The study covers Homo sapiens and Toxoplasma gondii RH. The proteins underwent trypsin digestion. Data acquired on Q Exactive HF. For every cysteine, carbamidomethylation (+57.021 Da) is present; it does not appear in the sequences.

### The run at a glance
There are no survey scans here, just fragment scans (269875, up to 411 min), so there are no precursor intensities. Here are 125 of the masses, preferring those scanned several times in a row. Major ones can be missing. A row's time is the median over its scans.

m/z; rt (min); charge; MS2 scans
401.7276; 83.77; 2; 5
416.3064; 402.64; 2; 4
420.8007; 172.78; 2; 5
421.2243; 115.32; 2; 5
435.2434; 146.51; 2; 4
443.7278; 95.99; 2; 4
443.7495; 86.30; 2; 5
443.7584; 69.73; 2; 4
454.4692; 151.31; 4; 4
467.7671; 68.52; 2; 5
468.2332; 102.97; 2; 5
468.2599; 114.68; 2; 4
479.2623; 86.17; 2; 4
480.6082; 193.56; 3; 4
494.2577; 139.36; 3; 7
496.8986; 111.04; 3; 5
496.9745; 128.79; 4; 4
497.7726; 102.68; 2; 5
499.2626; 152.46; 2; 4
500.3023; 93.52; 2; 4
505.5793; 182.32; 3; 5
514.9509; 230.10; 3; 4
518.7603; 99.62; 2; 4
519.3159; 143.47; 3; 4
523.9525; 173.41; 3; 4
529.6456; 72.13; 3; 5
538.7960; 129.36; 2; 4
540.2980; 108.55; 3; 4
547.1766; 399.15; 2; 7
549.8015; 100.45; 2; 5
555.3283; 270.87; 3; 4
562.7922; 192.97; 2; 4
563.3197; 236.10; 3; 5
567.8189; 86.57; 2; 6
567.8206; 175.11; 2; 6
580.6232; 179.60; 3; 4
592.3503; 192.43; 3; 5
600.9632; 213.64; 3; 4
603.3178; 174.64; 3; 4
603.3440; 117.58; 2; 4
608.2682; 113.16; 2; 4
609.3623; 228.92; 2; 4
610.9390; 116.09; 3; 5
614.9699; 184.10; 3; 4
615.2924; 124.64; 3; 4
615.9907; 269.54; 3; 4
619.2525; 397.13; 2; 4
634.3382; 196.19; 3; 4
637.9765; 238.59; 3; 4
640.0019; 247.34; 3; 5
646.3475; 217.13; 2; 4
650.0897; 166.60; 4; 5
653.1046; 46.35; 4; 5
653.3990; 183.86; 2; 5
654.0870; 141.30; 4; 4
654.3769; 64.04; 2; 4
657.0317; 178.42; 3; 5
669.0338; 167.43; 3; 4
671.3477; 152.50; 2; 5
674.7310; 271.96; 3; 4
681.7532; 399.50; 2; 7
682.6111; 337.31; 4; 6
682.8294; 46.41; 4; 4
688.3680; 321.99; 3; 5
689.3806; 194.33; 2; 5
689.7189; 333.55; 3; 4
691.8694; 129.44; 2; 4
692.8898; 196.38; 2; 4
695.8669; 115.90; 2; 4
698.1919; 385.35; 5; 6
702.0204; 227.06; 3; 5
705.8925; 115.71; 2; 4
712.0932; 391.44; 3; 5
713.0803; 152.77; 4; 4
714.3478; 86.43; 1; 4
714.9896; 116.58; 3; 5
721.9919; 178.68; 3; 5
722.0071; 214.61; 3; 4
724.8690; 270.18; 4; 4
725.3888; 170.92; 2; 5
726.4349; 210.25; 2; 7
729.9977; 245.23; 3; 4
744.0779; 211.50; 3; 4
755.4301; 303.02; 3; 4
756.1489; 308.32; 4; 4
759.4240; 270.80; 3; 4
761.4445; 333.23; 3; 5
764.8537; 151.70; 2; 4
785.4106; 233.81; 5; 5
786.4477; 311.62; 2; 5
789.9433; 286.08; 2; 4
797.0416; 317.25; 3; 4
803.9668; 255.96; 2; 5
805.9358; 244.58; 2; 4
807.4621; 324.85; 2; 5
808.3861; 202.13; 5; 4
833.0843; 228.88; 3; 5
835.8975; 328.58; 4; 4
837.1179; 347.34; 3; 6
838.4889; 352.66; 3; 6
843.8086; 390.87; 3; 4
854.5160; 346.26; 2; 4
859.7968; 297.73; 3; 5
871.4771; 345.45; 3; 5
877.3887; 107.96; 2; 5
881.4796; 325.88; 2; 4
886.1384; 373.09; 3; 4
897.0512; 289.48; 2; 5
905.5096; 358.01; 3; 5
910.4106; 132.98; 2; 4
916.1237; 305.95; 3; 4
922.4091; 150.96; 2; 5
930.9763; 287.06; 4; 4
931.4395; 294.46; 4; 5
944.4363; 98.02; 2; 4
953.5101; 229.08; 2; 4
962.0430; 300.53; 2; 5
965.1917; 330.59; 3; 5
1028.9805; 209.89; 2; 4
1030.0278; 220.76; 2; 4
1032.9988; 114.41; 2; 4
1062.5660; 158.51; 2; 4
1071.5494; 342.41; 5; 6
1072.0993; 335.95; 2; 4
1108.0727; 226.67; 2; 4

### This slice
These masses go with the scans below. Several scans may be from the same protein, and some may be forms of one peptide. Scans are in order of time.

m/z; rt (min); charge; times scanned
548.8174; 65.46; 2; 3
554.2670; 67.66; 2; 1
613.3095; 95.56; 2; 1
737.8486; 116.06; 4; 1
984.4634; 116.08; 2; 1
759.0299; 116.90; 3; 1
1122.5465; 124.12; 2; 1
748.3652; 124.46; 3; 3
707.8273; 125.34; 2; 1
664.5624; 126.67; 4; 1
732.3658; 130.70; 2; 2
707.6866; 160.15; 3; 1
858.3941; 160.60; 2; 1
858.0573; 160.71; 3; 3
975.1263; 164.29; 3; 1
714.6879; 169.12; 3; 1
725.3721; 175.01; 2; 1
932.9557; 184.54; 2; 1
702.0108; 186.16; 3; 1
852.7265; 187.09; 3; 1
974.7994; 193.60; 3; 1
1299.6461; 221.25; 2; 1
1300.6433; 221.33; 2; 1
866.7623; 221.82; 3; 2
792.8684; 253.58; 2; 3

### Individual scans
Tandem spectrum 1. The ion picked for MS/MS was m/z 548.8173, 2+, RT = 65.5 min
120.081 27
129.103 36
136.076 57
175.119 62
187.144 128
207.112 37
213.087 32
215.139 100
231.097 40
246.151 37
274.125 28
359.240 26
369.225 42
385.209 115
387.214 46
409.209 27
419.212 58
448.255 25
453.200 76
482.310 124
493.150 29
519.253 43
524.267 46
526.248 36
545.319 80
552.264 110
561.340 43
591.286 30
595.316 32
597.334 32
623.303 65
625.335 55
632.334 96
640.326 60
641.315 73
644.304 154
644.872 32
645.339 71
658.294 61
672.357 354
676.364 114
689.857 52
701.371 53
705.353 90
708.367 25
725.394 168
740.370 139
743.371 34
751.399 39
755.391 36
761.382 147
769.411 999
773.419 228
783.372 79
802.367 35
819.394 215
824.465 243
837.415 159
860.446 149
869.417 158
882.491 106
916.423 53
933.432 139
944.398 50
Best match: TLLPPEEVAK, probability 90%
Protein: asparagine synthase (glutamine-hydrolyzing) (TGVEG_253430, B9PWN3, Toxoplasma gondii)
Peak labels: y(1)-H2O 129.103, a(2) 187.144, b(2) 215.139, y(7)²⁺ 385.209, PPEE internal 453.200, PEEVA internal 526.248, PPEEV internal 552.264, PPEEVA internal 623.303, y(6) 672.357, y(7)-H2O 751.399, y(7) 769.411, y(8) 882.491

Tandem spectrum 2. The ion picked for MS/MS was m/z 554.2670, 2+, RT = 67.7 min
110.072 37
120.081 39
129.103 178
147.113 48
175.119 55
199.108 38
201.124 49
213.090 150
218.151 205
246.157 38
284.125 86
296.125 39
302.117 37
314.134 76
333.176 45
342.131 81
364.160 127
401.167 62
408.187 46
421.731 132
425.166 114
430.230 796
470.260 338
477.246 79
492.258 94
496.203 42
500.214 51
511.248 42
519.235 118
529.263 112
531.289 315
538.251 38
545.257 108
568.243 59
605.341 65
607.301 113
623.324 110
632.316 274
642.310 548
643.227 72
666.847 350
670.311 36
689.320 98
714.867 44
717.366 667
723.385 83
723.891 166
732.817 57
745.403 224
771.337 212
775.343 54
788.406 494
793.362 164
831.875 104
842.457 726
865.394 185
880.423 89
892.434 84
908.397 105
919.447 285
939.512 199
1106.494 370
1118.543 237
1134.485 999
Best match: TSMAWGVEAR, probability 99%
Protein: asparagine synthase (glutamine-hydrolyzing) (TGVEG_253430, B9PWN3, Toxoplasma gondii)
Peak labels: y(1) 175.119, y(2) 246.157, b(3)-H2O 302.117, y(5) 531.289, precursor-H2O²⁺ 545.257, y(6) 717.366, y(7) 788.406, y(8) 919.447

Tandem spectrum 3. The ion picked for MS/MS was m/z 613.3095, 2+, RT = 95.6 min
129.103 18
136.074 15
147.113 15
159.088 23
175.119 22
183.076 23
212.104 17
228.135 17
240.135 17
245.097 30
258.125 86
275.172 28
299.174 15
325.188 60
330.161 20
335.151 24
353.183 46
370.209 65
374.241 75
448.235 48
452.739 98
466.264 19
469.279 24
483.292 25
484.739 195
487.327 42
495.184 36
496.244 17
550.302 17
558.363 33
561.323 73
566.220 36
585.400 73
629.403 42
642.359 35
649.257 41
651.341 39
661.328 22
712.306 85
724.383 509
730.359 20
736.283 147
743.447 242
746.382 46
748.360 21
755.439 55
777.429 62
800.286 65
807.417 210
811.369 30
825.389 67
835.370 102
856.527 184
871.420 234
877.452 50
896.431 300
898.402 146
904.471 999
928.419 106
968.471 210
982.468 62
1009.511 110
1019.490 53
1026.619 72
Best match: ASVPM[Oxidation]YLLCR, probability 99%
Protein: asparagine synthase (glutamine-hydrolyzing) (TGVEG_253430, B9PWN3, Toxoplasma gondii)
Peak labels: imm. Y 136.074, y(1) 175.119, b(3)-H2O 240.135, y(2) 335.151, y(3) 448.235, y(7)-CH4SO²⁺ 452.739, y(7)²⁺ 484.739, y(4) 561.323, y(5) 724.383, y(6)-CH4SO 807.417, y(6) 871.420, y(7)-CH4SO 904.471, y(7) 968.471

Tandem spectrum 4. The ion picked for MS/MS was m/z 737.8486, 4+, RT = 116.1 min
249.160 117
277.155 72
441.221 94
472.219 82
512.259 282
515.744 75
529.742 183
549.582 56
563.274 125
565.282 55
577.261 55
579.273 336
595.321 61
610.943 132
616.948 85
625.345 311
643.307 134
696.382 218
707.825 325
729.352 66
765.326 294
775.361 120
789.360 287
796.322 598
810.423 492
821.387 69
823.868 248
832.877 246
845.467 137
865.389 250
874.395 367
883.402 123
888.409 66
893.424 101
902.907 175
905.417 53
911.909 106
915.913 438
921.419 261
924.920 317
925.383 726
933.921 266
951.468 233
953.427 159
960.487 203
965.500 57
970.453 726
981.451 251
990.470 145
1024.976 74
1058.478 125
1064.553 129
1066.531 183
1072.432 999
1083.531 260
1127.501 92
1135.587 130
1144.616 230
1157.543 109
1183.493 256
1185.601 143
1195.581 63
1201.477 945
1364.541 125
Best match: HRGPDSNGVHVQEYSTTLCNALAHER, probability 90%
Protein: asparagine synthase (glutamine-hydrolyzing) (TGVEG_253430, B9PWN3, Toxoplasma gondii)
Peak labels: y(3) 441.221, y(4) 512.259, b(5) 563.274, y(5) 625.345, y(6) 696.382, b(21)³⁺ 775.361, y(7) 810.423, b(15)-NH3²⁺ 823.868, y(14)²⁺ 832.877, b(16)-NH3²⁺ 874.395, y(15)-NH3²⁺ 888.409, b(17)-NH3²⁺ 924.920, y(8)-NH3 953.427, y(8) 970.453, b(18)-NH3²⁺ 981.451, y(9) 1083.531

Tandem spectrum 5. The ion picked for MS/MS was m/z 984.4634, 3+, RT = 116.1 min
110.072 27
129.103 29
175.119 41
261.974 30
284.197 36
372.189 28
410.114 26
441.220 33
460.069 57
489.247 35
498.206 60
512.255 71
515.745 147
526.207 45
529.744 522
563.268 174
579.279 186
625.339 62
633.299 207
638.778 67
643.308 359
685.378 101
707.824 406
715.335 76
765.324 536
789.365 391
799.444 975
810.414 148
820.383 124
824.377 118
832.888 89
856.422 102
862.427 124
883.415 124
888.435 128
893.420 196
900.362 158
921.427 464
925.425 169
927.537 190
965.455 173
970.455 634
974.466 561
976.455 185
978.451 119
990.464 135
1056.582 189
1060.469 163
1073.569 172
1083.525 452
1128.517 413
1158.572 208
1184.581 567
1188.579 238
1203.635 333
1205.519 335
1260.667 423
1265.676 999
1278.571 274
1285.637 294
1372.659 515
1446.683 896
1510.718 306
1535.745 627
Best match: HRGPDSN[Deamidated]GVHVQEYSTTLCNALAHER as its M+2 isotope, probability 90%
Protein: asparagine synthase (glutamine-hydrolyzing) (TGVEG_253430, B9PWN3, Toxoplasma gondii)
Peak labels: imm. H 110.072, y(1) 175.119, y(3) 441.220, y(4) 512.255, b(10)²⁺ 529.744, b(5) 563.268, b(11)²⁺ 579.279, y(5) 625.339, b(12)²⁺ 643.308, b(13)²⁺ 707.824, b(7) 765.324, b(14)²⁺ 789.365, y(7) 810.414, b(15)-NH3²⁺ 824.377, b(15)²⁺ 832.888, b(16)²⁺ 883.415, a(9) 893.420, b(9) 921.427, b(17)-NH3²⁺ 925.425, y(8) 970.455, b(18)²⁺ 990.464, y(9) 1083.525, y(10) 1184.581, y(11) 1285.637, y(12) 1372.659, y(13) 1535.745

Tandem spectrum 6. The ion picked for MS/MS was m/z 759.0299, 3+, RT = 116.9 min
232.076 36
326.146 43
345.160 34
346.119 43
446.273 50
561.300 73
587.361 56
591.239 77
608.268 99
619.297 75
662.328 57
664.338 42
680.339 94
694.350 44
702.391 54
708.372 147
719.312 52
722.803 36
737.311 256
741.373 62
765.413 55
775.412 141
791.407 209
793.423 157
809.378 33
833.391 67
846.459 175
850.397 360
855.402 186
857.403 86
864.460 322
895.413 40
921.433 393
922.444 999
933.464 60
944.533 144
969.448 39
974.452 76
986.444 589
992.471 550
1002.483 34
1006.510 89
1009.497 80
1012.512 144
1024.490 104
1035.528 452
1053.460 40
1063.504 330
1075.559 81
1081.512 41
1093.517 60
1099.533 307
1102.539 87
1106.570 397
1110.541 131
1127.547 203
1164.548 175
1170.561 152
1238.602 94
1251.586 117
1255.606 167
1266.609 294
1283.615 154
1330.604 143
Best match: TVHTGPSIACSTAAALEW[Dioxidation]NEK, probability 85%
Protein: asparagine synthase (glutamine-hydrolyzing) (TGVEG_253430, B9PWN3, Toxoplasma gondii)
Peak labels: IAC internal 345.160, y(4)-NH3 591.239, y(4) 608.268, b(7)-H2O 662.328, b(7) 680.339, y(5) 737.311, b(8)-H2O 775.412, b(8) 793.423, y(6) 850.397, b(9) 864.460, y(7) 921.433, y(18)²⁺ 969.448, y(8)-H2O 974.452, y(8) 992.471, b(10) 1024.490, y(9) 1063.504, b(11)-H2O 1093.517, y(10) 1164.548, y(11) 1251.586, a(13) 1255.606, b(13) 1283.615

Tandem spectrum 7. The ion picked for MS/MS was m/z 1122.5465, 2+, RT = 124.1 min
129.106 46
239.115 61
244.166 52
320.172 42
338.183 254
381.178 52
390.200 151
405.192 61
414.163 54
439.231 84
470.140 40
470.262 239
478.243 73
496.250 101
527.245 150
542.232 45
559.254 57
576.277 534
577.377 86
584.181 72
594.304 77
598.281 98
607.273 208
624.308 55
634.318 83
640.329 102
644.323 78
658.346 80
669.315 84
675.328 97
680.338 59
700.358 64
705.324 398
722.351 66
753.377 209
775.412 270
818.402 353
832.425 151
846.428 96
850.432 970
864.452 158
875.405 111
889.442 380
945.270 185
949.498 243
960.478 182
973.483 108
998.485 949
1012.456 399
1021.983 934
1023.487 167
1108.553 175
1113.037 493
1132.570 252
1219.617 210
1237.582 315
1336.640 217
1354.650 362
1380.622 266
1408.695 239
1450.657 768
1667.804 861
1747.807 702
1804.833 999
Best match: TVHTGPSIACSTAAALEWNEK as its M+1 isotope, probability 99%
Protein: asparagine synthase (glutamine-hydrolyzing) (TGVEG_253430, B9PWN3, Toxoplasma gondii)
Peak labels: HT internal 239.115, b(3)-H2O 320.172, b(3) 338.183, y(3) 390.200, b(4) 439.231, b(5)-H2O 478.243, b(5) 496.250, y(4)-NH3 559.254, y(4) 576.277, b(7) 680.338, y(5) 705.324, b(8)-H2O 775.412, y(6) 818.402, b(9) 864.452, y(7) 889.442, y(8) 960.478, y(19)²⁺ 1021.983, precursor-H2O²⁺ 1113.037, y(10) 1132.570, y(11) 1219.617, b(14)-H2O 1336.640, b(14) 1354.650, y(13) 1450.657, b(17) 1667.804, y(16) 1747.807, y(17) 1804.833

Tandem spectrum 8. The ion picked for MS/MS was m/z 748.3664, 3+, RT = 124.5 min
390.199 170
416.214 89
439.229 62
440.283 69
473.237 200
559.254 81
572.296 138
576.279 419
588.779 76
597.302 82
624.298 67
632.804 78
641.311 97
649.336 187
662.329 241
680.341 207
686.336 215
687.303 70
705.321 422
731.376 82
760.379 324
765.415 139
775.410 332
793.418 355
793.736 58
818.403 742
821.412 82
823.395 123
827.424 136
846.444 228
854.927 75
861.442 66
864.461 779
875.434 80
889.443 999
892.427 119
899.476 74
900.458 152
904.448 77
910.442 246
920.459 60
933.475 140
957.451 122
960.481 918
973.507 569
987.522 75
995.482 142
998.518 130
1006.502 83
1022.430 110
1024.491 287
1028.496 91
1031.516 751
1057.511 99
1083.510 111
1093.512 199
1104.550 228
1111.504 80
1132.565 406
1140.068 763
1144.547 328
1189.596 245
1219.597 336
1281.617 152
Relative to scan 6, this peptide measures about 31.99 Da lighter. Shared peaks include that scan's b(7), b(8), b(9) and b(10). Shifted by that mass: scan 6's y(4) to 576.279, y(5) to 705.321, y(6) to 818.403, y(7) to 889.443, y(8) to 960.481.
Best match: TVHTGPSIACSTAAALEWNEK, probability 99%
Protein: asparagine synthase (glutamine-hydrolyzing) (TGVEG_253430, B9PWN3, Toxoplasma gondii)
Peak labels: y(3) 390.199, b(4) 439.229, y(4)-NH3 559.254, y(4) 576.279, b(7)-H2O 662.329, b(7) 680.341, y(5) 705.321, b(8)-H2O 775.410, b(8) 793.418, y(6) 818.403, b(9)-H2O 846.444, b(9) 864.461, y(7) 889.443, y(8) 960.481, b(10) 1024.491, y(9) 1031.516, b(11)-H2O 1093.512, y(10) 1132.565, y(11) 1219.597

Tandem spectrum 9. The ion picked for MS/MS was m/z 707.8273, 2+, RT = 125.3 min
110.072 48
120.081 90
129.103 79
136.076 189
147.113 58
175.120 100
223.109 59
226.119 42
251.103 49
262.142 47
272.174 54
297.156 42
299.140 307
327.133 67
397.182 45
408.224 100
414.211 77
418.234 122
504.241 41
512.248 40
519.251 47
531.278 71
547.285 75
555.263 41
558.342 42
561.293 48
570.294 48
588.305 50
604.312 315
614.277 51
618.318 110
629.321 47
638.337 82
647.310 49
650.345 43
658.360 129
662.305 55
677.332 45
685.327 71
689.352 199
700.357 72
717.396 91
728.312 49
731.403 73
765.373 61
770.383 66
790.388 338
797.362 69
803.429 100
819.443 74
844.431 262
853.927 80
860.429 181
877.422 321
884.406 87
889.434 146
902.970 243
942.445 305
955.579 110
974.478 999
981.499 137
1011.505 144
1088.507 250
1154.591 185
Best match: YYNPSWWGVDK, probability 99%
Protein: asparagine synthase (glutamine-hydrolyzing) (TGVEG_253430, B9PWN3, Toxoplasma gondii)
Peak labels: y(1)-H2O 129.103, imm. Y 136.076, y(1) 147.113, y(2) 262.142, a(2) 299.140, b(2) 327.133, y(4) 418.234, y(5) 604.312, PSWWG internal 614.277, y(6) 790.388, y(7) 877.422, y(8) 974.478, y(9) 1088.507

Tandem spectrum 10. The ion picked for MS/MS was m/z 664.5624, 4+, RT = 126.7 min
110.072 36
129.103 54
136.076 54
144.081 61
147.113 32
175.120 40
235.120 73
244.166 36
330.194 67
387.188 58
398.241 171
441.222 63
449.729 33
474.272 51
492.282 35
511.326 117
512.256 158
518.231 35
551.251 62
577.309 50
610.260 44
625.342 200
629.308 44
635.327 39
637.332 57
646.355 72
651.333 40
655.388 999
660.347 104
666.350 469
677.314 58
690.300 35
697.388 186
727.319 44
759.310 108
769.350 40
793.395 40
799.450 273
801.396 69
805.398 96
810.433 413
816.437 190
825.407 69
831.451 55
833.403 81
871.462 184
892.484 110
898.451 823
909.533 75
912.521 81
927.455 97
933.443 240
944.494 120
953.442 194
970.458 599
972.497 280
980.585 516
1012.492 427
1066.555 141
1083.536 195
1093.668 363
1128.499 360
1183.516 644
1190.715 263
Compared with scan 4, this peptide measures about 293.14 Da lighter. The peaks in common include scan 4's y(3), y(4), y(5), y(7), y(8) and y(9).
Best match: GPDSNGVHVQEYSTTLCNALAHER, probability 90%
Protein: asparagine synthase (glutamine-hydrolyzing) (TGVEG_253430, B9PWN3, Toxoplasma gondii)
Peak labels: imm. H 110.072, imm. Y 136.076, y(1) 175.120, y(3) 441.222, y(4) 512.256, y(5) 625.342, b(14)-H2O²⁺ 727.319, y(7)-NH3 793.395, y(7) 810.433, y(8)-NH3 953.442, y(8) 970.458, y(9) 1083.536
Likely co-fragmented peptide: HPIAVLADLPGPK [z=2] - y(1) 147.113, b(2) 235.120, y(2) 244.166, y(4) 398.241, y(5) 511.326, y(7) 697.388, y(10) 980.585, y(11) 1093.668, y(12) 1190.715

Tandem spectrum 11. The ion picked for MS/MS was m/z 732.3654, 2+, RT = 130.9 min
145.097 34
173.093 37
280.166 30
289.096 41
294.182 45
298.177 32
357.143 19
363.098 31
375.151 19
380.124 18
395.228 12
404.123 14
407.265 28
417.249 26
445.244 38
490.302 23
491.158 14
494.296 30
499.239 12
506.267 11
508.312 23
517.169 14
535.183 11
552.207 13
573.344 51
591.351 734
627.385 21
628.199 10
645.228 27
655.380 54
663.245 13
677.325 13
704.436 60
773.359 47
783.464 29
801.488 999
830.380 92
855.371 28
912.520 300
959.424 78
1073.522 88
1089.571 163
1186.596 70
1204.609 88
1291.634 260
Best match: TASDCQPLPSLFK, probability 99%
Protein: asparagine synthase (glutamine-hydrolyzing) (TGVEG_253430, B9PWN3, Toxoplasma gondii)
Peak labels: a(2) 145.097, b(2) 173.093, LPS-H2O internal 280.166, CQ internal 289.096, y(2) 294.182, LPS internal 298.177, b(4)-H2O 357.143, SDC internal 363.098, b(4) 375.151, PLPS internal 395.228, DCQ internal 404.123, y(3) 407.265, PSLF internal 445.244, SDCQ internal 491.158, y(4) 494.296, PLPSL internal 508.312, b(5)-H2O 517.169, b(5) 535.183, y(5)-H2O 573.344, y(5) 591.351, b(6)-H2O 645.228, PLPSLF internal 655.380, b(6) 663.245, y(6) 704.436, y(7) 801.488, b(8)-H2O 855.371, y(8)-NH3 912.520, y(9) 1089.571, y(10)-H2O 1186.596, y(10) 1204.609, y(11) 1291.634

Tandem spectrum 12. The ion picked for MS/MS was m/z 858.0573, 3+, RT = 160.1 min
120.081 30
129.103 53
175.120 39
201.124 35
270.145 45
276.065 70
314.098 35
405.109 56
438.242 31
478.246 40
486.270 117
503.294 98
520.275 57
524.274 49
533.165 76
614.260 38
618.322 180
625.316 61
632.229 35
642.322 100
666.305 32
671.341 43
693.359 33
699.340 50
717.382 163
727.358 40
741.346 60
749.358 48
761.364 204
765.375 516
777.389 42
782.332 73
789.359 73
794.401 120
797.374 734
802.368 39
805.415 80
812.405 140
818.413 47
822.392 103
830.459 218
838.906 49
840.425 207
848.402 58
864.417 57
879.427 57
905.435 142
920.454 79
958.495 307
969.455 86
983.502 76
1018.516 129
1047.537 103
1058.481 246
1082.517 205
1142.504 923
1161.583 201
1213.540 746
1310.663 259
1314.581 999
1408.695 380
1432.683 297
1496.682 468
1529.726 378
Best match: DCEQVTVFPPGHFYLSTM[Oxidation]NEGK, probability 90%
Protein: asparagine synthase (glutamine-hydrolyzing) (TGVEG_253430, B9PWN3, Toxoplasma gondii)
Peak labels: imm. F 120.081, y(1)-H2O 129.103, b(2) 276.065, b(3) 405.109, b(4) 533.165, b(5) 632.229, y(14)-CH4SO²⁺ 765.375, y(7) 782.332, y(14)²⁺ 797.374, y(16)²⁺ 920.454, y(9) 1058.481, b(21)²⁺ 1213.540, y(13)-CH4SO 1432.683, y(13) 1496.682

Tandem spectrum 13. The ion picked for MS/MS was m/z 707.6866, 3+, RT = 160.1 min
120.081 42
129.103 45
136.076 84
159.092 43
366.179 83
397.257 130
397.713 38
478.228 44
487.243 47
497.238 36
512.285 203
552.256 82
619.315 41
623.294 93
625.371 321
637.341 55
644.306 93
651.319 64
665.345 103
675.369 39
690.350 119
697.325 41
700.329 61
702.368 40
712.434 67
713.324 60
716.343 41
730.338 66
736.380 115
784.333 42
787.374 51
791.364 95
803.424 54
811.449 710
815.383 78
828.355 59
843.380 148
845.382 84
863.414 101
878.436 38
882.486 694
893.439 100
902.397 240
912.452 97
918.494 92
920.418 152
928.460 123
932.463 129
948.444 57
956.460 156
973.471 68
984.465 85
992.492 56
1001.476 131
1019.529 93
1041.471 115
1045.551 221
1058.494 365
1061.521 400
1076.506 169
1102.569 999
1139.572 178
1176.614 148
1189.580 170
Best match: QKEQFSDGVGYAWIDHLK, probability 90%
Protein: asparagine synthase (glutamine-hydrolyzing) (TGVEG_253430, B9PWN3, Toxoplasma gondii)
Peak labels: imm. F 120.081, y(1)-H2O 129.103, imm. Y 136.076, imm. W 159.092, IDH internal 366.179, y(3) 397.257, y(6)-NH3²⁺ 397.713, b(4)-NH3 497.238, y(4) 512.285, WIDH internal 552.256, y(5) 625.371, b(5)-NH3 644.306, y(6) 811.449, b(7)-H2O 845.382, y(7) 882.486, b(8)-H2O 902.397, b(8) 920.418, b(9)-H2O 1001.476, y(8) 1045.551, b(10)-H2O 1058.494, b(10) 1076.506, y(9) 1102.569

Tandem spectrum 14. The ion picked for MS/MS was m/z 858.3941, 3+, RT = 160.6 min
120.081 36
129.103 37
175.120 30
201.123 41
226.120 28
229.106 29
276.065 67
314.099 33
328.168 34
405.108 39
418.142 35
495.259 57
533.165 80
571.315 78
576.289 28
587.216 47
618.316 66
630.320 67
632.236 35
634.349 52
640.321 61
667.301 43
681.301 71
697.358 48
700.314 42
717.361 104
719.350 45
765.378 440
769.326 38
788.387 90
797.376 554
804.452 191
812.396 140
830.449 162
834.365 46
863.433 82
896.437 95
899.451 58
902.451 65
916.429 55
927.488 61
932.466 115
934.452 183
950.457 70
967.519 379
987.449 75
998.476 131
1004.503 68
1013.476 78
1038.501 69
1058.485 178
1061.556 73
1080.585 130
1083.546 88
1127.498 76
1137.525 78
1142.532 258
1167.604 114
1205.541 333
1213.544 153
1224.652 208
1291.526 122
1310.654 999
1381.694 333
Best match: DCEQVTVFPPGHFYLSTM[Oxidation]NEGK as its M+1 isotope, probability 80%
Protein: asparagine synthase (glutamine-hydrolyzing) (TGVEG_253430, B9PWN3, Toxoplasma gondii), if the peptide is right
Peak labels: imm. F 120.081, y(1)-H2O 129.103, b(2) 276.065, b(3) 405.108, b(4) 533.165, b(5) 632.236, y(12)²⁺ 700.314, y(14)-CH4SO²⁺ 765.378, y(14)²⁺ 797.376, y(9) 1058.485, y(10) 1205.541, b(21)²⁺ 1213.544

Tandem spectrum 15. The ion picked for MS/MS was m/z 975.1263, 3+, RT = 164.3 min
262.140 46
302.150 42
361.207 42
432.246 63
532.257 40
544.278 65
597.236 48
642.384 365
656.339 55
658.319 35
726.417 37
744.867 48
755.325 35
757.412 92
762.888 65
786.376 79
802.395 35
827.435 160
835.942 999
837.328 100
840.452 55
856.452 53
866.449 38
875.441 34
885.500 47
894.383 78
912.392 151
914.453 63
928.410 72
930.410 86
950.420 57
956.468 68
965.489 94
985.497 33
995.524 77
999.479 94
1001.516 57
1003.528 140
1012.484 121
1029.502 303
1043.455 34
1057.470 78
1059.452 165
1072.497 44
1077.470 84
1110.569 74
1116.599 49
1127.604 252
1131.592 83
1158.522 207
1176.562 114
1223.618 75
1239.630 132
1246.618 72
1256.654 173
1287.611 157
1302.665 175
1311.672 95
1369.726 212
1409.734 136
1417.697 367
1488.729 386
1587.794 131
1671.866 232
Best match: QPLCDASGTFVCVAN[Deamidated]GEIYNHVELTK, probability 90%
Protein: asparagine synthase (glutamine-hydrolyzing) (TGVEG_253430, B9PWN3, Toxoplasma gondii)
Peak labels: b(5)-NH3 597.236, y(6) 726.417, y(13)²⁺ 744.867, y(7) 840.452, b(9)-H2O 912.392, b(9) 930.410, y(8)-H2O 985.497, y(8) 1003.528, b(10)-H2O 1059.452, b(10) 1077.470, y(9) 1116.599, b(11)-H2O 1158.522, y(11) 1302.665, y(12) 1417.697, y(13) 1488.729, y(14) 1587.794

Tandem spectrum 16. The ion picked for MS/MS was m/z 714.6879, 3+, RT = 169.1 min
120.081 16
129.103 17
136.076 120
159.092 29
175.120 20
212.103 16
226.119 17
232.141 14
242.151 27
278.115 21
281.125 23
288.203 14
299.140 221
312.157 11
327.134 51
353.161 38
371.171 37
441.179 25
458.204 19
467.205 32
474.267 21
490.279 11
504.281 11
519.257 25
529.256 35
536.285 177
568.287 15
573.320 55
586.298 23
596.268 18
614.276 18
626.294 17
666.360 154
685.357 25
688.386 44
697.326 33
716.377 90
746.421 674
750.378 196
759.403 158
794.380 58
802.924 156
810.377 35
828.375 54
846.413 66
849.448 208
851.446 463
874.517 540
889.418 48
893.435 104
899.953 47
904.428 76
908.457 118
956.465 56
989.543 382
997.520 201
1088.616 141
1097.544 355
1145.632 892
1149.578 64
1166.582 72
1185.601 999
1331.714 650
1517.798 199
Compared with scan 9, this peptide measures about 727.40 Da heavier. Shared peaks include that scan's b(2). Moved by the same mass: that scan's y(1) to 874.517 (y(7) here), y(2) to 989.543 (y(8) here), y(4) to 1145.632 (y(10) here), y(5) to 1331.714 (y(11) here), y(6) to 1517.798 (y(12) here).
Best match: YYNPSWWGVDKPLPTYR, probability 99%
Protein: asparagine synthase (glutamine-hydrolyzing) (TGVEG_253430, B9PWN3, Toxoplasma gondii)
Peak labels: imm. Y 136.076, imm. W 159.092, y(1) 175.120, NP internal 212.103, YN internal 278.115, a(2) 299.140, b(2) 327.134, PSW-H2O internal 353.161, PSW internal 371.171, b(3) 441.179, WGVD internal 458.204, y(4)-NH3 519.257, WWGV internal 529.256, y(4) 536.285, y(10)²⁺ 573.320, PSWWG internal 614.276, y(11)²⁺ 666.360, y(6) 746.421, y(12)²⁺ 759.403, y(13)²⁺ 802.924, y(14)²⁺ 851.446, y(7) 874.517, y(15)-NH3²⁺ 899.953, y(15)²⁺ 908.457, y(8) 989.543, y(9) 1088.616, y(10) 1145.632, y(11) 1331.714, y(12) 1517.798

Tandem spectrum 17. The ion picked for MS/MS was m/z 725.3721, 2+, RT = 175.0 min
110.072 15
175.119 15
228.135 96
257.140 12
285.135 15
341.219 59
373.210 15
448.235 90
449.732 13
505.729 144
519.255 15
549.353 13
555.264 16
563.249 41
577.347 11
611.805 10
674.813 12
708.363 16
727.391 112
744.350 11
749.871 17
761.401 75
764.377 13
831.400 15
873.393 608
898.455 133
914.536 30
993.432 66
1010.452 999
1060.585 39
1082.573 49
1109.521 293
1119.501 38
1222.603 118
Best match: LNLVHFYDCLR, probability 99%
Protein: asparagine synthase (glutamine-hydrolyzing) (TGVEG_253430, B9PWN3, Toxoplasma gondii)
Peak labels: imm. H 110.072, y(1) 175.119, b(2) 228.135, HF-CO internal 257.140, HF internal 285.135, b(3) 341.219, y(3) 448.235, y(7)²⁺ 505.729, a(5) 549.353, y(8)²⁺ 555.264, b(5) 577.347, y(9)²⁺ 611.805, y(6) 873.393, y(7)-NH3 993.432, y(7) 1010.452, y(8) 1109.521, y(9) 1222.603

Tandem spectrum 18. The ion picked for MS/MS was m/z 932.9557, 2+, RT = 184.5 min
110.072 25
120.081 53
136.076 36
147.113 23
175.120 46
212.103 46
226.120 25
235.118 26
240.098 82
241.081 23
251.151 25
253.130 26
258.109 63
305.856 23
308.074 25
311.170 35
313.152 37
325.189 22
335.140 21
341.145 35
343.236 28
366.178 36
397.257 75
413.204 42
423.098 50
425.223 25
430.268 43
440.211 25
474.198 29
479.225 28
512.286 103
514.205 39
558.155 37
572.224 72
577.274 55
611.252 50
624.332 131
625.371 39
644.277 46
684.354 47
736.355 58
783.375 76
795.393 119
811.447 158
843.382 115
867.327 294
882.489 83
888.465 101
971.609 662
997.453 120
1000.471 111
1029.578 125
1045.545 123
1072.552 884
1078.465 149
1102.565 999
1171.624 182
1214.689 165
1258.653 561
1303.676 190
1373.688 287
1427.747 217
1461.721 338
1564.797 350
Relative to scan 13, this peptide measures about 256.14 Da lighter. Recurring here: scan 13's y(3), y(4), y(5), y(6), y(7), y(8) and y(9).
Best match: EQFSDGVGYAWIDHLK, probability 90%
Protein: asparagine synthase (glutamine-hydrolyzing) (TGVEG_253430, B9PWN3, Toxoplasma gondii)
Peak labels: imm. H 110.072, imm. F 120.081, imm. Y 136.076, y(1) 147.113, b(2)-H2O 240.098, b(2)-NH3 241.081, b(2) 258.109, IDH internal 366.178, y(3) 397.257, b(4)-H2O 474.198, y(4) 512.286, y(5) 625.371, y(14)-H2O²⁺ 795.393, y(6) 811.447, y(7) 882.489, y(8) 1045.545, y(9) 1102.565, y(11) 1258.653, y(12) 1373.688

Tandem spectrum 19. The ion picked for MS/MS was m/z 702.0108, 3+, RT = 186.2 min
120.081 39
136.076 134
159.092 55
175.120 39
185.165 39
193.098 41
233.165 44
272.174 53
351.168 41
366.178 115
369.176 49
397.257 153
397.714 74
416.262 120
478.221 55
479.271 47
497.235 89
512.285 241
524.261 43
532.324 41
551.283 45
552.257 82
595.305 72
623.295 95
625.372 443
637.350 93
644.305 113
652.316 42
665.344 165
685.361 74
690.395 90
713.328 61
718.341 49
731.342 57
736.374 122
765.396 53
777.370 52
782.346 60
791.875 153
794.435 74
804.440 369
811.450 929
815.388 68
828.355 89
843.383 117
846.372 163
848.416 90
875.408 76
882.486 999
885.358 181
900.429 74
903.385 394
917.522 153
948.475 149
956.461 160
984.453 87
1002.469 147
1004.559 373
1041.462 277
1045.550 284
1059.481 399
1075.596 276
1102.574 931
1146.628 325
Compared with scan 13, this peptide measures about 17.03 Da lighter. Recurring here: scan 13's y(3), y(4), y(5), y(6), y(7), y(8) and y(9). Moved by the same mass: that scan's b(8) to 903.385, b(10) to 1059.481.
Best match: [Gln->pyro-Glu]-QKEQFSDGVGYAWIDHLK, probability 99%
Protein: asparagine synthase (glutamine-hydrolyzing) (TGVEG_253430, B9PWN3, Toxoplasma gondii)
Peak labels: imm. F 120.081, imm. Y 136.076, imm. W 159.092, b(3)-H2O 351.168, b(6)²⁺ 366.178, b(3) 369.176, y(3) 397.257, y(6)-NH3²⁺ 397.714, b(4) 497.235, y(4) 512.285, WIDH internal 552.257, y(5) 625.372, b(5) 644.305, b(6)-H2O 713.328, b(6) 731.342, y(6)-NH3 794.435, y(6) 811.450, b(7)-H2O 828.355, b(7) 846.372, y(7) 882.486, b(8) 903.385, b(9)-H2O 984.453, b(9) 1002.469, b(10)-H2O 1041.462, y(8) 1045.550, b(10) 1059.481, y(9) 1102.574

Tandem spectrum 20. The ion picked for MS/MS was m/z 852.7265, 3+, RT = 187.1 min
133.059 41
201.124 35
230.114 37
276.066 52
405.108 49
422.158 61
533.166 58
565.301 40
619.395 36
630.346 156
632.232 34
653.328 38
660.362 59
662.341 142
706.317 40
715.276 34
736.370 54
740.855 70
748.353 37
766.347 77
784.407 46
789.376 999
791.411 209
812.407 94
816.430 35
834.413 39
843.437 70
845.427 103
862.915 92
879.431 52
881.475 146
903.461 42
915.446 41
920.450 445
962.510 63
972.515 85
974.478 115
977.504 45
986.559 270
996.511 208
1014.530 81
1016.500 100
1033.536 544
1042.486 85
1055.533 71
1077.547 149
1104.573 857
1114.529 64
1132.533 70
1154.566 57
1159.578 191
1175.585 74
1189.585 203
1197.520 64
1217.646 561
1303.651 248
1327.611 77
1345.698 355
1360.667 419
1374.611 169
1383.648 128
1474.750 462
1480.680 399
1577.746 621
Compared with scan 12, this peptide measures about 15.99 Da lighter. Recurring here: scan 12's b(2), b(3), b(4) and b(5). Shifted by that mass, divided by the ion's charge: that scan's y(7) to 766.347, y(9) to 1042.486, y(13) to 1480.680, y(14)²⁺ to 789.376.
Best match: DCEQVTVFPPGHFYLSTMNEGK, probability 99%
Protein: asparagine synthase (glutamine-hydrolyzing) (TGVEG_253430, B9PWN3, Toxoplasma gondii)
Peak labels: b(2) 276.066, b(3) 405.108, b(4) 533.166, b(5) 632.232, b(6)-H2O 715.276, y(13)²⁺ 740.855, y(7) 766.347, y(14)²⁺ 789.376, y(15)²⁺ 862.915, y(8) 879.431, y(9) 1042.486, y(20)-NH3²⁺ 1132.533, y(12) 1383.648, y(13) 1480.680, y(14) 1577.746
Likely co-fragmented peptide: TQEQLALEMAELTAR [z=2] - b(2) 230.114, y(7) 791.411, y(8) 920.450, y(9) 1033.536, y(10) 1104.573

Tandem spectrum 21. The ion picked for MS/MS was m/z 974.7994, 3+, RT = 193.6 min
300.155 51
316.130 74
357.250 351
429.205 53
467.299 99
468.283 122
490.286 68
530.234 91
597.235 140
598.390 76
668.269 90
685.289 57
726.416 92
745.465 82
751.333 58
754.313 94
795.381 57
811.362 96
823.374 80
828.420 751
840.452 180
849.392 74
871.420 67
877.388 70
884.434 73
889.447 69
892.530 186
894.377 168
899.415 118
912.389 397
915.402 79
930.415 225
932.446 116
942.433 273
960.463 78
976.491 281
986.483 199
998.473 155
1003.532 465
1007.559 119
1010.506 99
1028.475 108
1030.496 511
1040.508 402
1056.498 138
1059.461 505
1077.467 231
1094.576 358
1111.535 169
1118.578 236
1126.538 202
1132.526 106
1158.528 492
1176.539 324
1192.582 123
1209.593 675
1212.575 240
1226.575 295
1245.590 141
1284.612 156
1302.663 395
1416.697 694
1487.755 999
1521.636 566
Compared with scan 15, the neutral mass is about 0.98 Da lighter. The peaks in common include that scan's b(9), b(10), y(6), y(7), y(8) and y(11). Moved by the same mass: scan 15's y(12) to 1416.697, y(13) to 1487.755.
Best match: QPLCDASGTFVCVANGEIYNHVELTK, probability 90%
Protein: asparagine synthase (glutamine-hydrolyzing) (TGVEG_253430, B9PWN3, Toxoplasma gondii)
Peak labels: GEI internal 300.155, y(4) 490.286, b(5)-NH3 597.235, b(6)-NH3 668.269, b(6) 685.289, y(6) 726.416, b(7)-H2O 754.313, y(7) 840.452, b(9)-H2O 912.389, b(9) 930.415, y(8)-NH3 986.483, y(8) 1003.532, b(10)-H2O 1059.461, b(10) 1077.467, b(11)-H2O 1158.528, b(11) 1176.539, y(22)²⁺ 1212.575, y(11) 1302.663, y(12) 1416.697, y(13) 1487.755

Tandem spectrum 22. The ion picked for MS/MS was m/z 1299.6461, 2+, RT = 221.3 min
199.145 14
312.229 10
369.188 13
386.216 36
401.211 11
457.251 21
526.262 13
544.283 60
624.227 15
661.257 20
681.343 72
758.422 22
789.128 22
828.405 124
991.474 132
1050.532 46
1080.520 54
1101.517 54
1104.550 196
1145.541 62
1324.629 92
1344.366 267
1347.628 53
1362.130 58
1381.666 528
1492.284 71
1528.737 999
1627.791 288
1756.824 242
Best match: VVLTGEGADEVFGGYLYFHSAPNR, probability 90%
Protein: asparagine synthase (glutamine-hydrolyzing) (TGVEG_253430, B9PWN3, Toxoplasma gondii)
Peak labels: b(2) 199.145, b(3) 312.229, y(3)-NH3 369.188, y(3) 386.216, y(4) 457.251, y(5) 544.283, y(6) 681.343, y(7) 828.405, y(8) 991.474, y(9) 1104.550, y(11) 1324.629, y(12) 1381.666, y(13) 1528.737, y(14) 1627.791, y(15) 1756.824

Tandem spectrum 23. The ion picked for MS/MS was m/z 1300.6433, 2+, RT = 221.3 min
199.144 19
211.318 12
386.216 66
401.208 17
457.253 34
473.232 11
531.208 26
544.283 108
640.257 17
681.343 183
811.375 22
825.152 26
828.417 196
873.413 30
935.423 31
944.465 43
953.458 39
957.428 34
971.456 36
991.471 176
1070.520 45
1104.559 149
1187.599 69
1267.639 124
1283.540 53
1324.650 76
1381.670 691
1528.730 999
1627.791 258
Best match: VVLTGEGADEVFGGYLYFHSAPNR as its M+2 isotope, probability 99%
Protein: asparagine synthase (glutamine-hydrolyzing) (TGVEG_253430, B9PWN3, Toxoplasma gondii)
Peak labels: b(2) 199.144, y(3) 386.216, y(4) 457.253, y(5) 544.283, y(6) 681.343, y(7)-NH3 811.375, y(7) 828.417, b(10)-H2O 953.458, b(10) 971.456, y(8) 991.471, b(11) 1070.520, y(9) 1104.559, y(10) 1267.639, y(11) 1324.650, y(12) 1381.670, y(13) 1528.730, y(14) 1627.791

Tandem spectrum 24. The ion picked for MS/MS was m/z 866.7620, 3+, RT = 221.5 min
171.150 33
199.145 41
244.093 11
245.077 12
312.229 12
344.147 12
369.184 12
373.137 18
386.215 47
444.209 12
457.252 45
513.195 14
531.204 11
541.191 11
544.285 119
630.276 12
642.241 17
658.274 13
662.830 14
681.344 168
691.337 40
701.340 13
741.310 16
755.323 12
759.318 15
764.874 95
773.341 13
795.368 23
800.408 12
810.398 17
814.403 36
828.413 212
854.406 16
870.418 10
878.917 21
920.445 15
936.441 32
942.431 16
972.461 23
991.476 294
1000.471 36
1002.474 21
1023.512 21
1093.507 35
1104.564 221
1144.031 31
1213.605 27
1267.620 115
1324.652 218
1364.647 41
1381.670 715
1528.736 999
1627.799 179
Same neutral mass as scan 22, at another charge and at about the same time. Recurring here: that scan's y(6), y(7), y(8), y(9), y(11), y(12), y(13) and y(14).
Best match: VVLTGEGADEVFGGYLYFHSAPNR, probability 99%
Protein: asparagine synthase (glutamine-hydrolyzing) (TGVEG_253430, B9PWN3, Toxoplasma gondii)
Peak labels: a(2) 171.150, b(2) 199.145, GEG internal 244.093, DE internal 245.077, b(3) 312.229, DEV internal 344.147, EGAD internal 373.137, y(3) 386.215, y(4) 457.252, y(5) 544.285, y(11)²⁺ 662.830, y(6) 681.344, y(12)²⁺ 691.337, y(13)²⁺ 764.874, y(7)-H2O 810.398, y(14)²⁺ 814.403, y(7) 828.413, y(15)-NH3²⁺ 870.418, y(16)²⁺ 936.441, y(8) 991.476, y(18)²⁺ 1000.471, y(20)²⁺ 1093.507, y(9) 1104.564, y(21)²⁺ 1144.031, y(10) 1267.620, y(11) 1324.652, y(12)-NH3 1364.647, y(12) 1381.670, y(13) 1528.736, y(14) 1627.799

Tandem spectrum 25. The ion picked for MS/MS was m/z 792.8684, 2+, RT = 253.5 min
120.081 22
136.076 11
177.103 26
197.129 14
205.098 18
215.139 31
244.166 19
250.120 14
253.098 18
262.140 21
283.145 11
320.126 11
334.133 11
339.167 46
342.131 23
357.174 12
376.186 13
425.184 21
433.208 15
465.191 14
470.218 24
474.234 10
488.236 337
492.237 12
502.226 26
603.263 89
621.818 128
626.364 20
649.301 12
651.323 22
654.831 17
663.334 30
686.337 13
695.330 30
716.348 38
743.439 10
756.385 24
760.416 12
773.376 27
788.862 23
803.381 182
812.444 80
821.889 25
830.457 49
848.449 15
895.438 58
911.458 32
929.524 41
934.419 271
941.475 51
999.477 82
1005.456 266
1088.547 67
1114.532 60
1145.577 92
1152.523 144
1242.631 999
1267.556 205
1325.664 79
Best match: GFLDFAMSIDPEDK, probability 99%
Protein: asparagine synthase (glutamine-hydrolyzing) (TGVEG_253430, B9PWN3, Toxoplasma gondii)
Peak labels: imm. F 120.081, a(2) 177.103, b(2) 205.098, y(2) 262.140, DPE internal 342.131, FLD internal 376.186, b(4) 433.208, y(4) 488.236, y(5) 603.263, y(6) 716.348, y(7) 803.381, y(8) 934.419, y(9) 1005.456, y(10) 1152.523, y(11) 1267.556

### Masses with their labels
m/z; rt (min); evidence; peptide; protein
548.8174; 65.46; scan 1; TLLPPEEVAK; asparagine synthase (glutamine-hydrolyzing) (B9PWN3)
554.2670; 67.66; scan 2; TSMAWGVEAR; asparagine synthase (glutamine-hydrolyzing) (B9PWN3)
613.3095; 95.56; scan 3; ASVPM[Oxidation]YLLCR; asparagine synthase (glutamine-hydrolyzing) (B9PWN3)
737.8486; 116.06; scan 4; HRGPDSNGVHVQEYSTTLCNALAHER; asparagine synthase (glutamine-hydrolyzing) (B9PWN3)
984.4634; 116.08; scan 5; HRGPDSN[Deamidated]GVHVQEYSTTLCNALAHER as its M+2 isotope; asparagine synthase (glutamine-hydrolyzing) (B9PWN3)
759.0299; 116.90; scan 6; TVHTGPSIACSTAAALEW[Dioxidation]NEK; asparagine synthase (glutamine-hydrolyzing) (B9PWN3)
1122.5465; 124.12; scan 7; TVHTGPSIACSTAAALEWNEK as its M+1 isotope; asparagine synthase (glutamine-hydrolyzing) (B9PWN3)
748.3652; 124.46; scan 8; TVHTGPSIACSTAAALEWNEK; asparagine synthase (glutamine-hydrolyzing) (B9PWN3)
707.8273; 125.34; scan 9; YYNPSWWGVDK; asparagine synthase (glutamine-hydrolyzing) (B9PWN3)
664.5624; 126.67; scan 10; GPDSNGVHVQEYSTTLCNALAHER; asparagine synthase (glutamine-hydrolyzing) (B9PWN3)
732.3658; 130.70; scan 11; TASDCQPLPSLFK; asparagine synthase (glutamine-hydrolyzing) (B9PWN3)
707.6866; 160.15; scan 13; QKEQFSDGVGYAWIDHLK; asparagine synthase (glutamine-hydrolyzing) (B9PWN3)
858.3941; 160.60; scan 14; DCEQVTVFPPGHFYLSTM[Oxidation]NEGK as its M+1 isotope (uncertain); asparagine synthase (glutamine-hydrolyzing) (B9PWN3), if the peptide is right
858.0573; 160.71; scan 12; DCEQVTVFPPGHFYLSTM[Oxidation]NEGK; asparagine synthase (glutamine-hydrolyzing) (B9PWN3)
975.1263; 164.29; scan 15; QPLCDASGTFVCVAN[Deamidated]GEIYNHVELTK; asparagine synthase (glutamine-hydrolyzing) (B9PWN3)
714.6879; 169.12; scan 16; YYNPSWWGVDKPLPTYR; asparagine synthase (glutamine-hydrolyzing) (B9PWN3)
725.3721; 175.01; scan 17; LNLVHFYDCLR; asparagine synthase (glutamine-hydrolyzing) (B9PWN3)
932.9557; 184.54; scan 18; EQFSDGVGYAWIDHLK; asparagine synthase (glutamine-hydrolyzing) (B9PWN3)
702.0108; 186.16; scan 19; [Gln->pyro-Glu]-QKEQFSDGVGYAWIDHLK; asparagine synthase (glutamine-hydrolyzing) (B9PWN3)
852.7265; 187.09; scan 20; DCEQVTVFPPGHFYLSTMNEGK; asparagine synthase (glutamine-hydrolyzing) (B9PWN3)
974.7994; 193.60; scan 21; QPLCDASGTFVCVANGEIYNHVELTK; asparagine synthase (glutamine-hydrolyzing) (B9PWN3)
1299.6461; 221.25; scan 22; VVLTGEGADEVFGGYLYFHSAPNR; asparagine synthase (glutamine-hydrolyzing) (B9PWN3)
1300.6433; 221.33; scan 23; VVLTGEGADEVFGGYLYFHSAPNR as its M+2 isotope; asparagine synthase (glutamine-hydrolyzing) (B9PWN3)
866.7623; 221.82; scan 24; VVLTGEGADEVFGGYLYFHSAPNR; asparagine synthase (glutamine-hydrolyzing) (B9PWN3)
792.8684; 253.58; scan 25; GFLDFAMSIDPEDK; asparagine synthase (glutamine-hydrolyzing) (B9PWN3)

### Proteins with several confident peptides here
- Scans 1, 2, 3, 4, 5, 6, 7, 8, 9, 10, 11, 12, 13, 15, 16, 17, 18, 19, 20, 21, 22, 23, 24 and 25: 16 peptides of asparagine synthase (glutamine-hydrolyzing) (TGVEG_253430, B9PWN3, Toxoplasma gondii). These scans cover residues 48-73, 84-119, 122-134, 194-215, 221-237, 357-366, 375-398, 409-419, 423-432, 439-452, 480-497 and 545-565 of its 588 residues. Scan 14 may belong here too.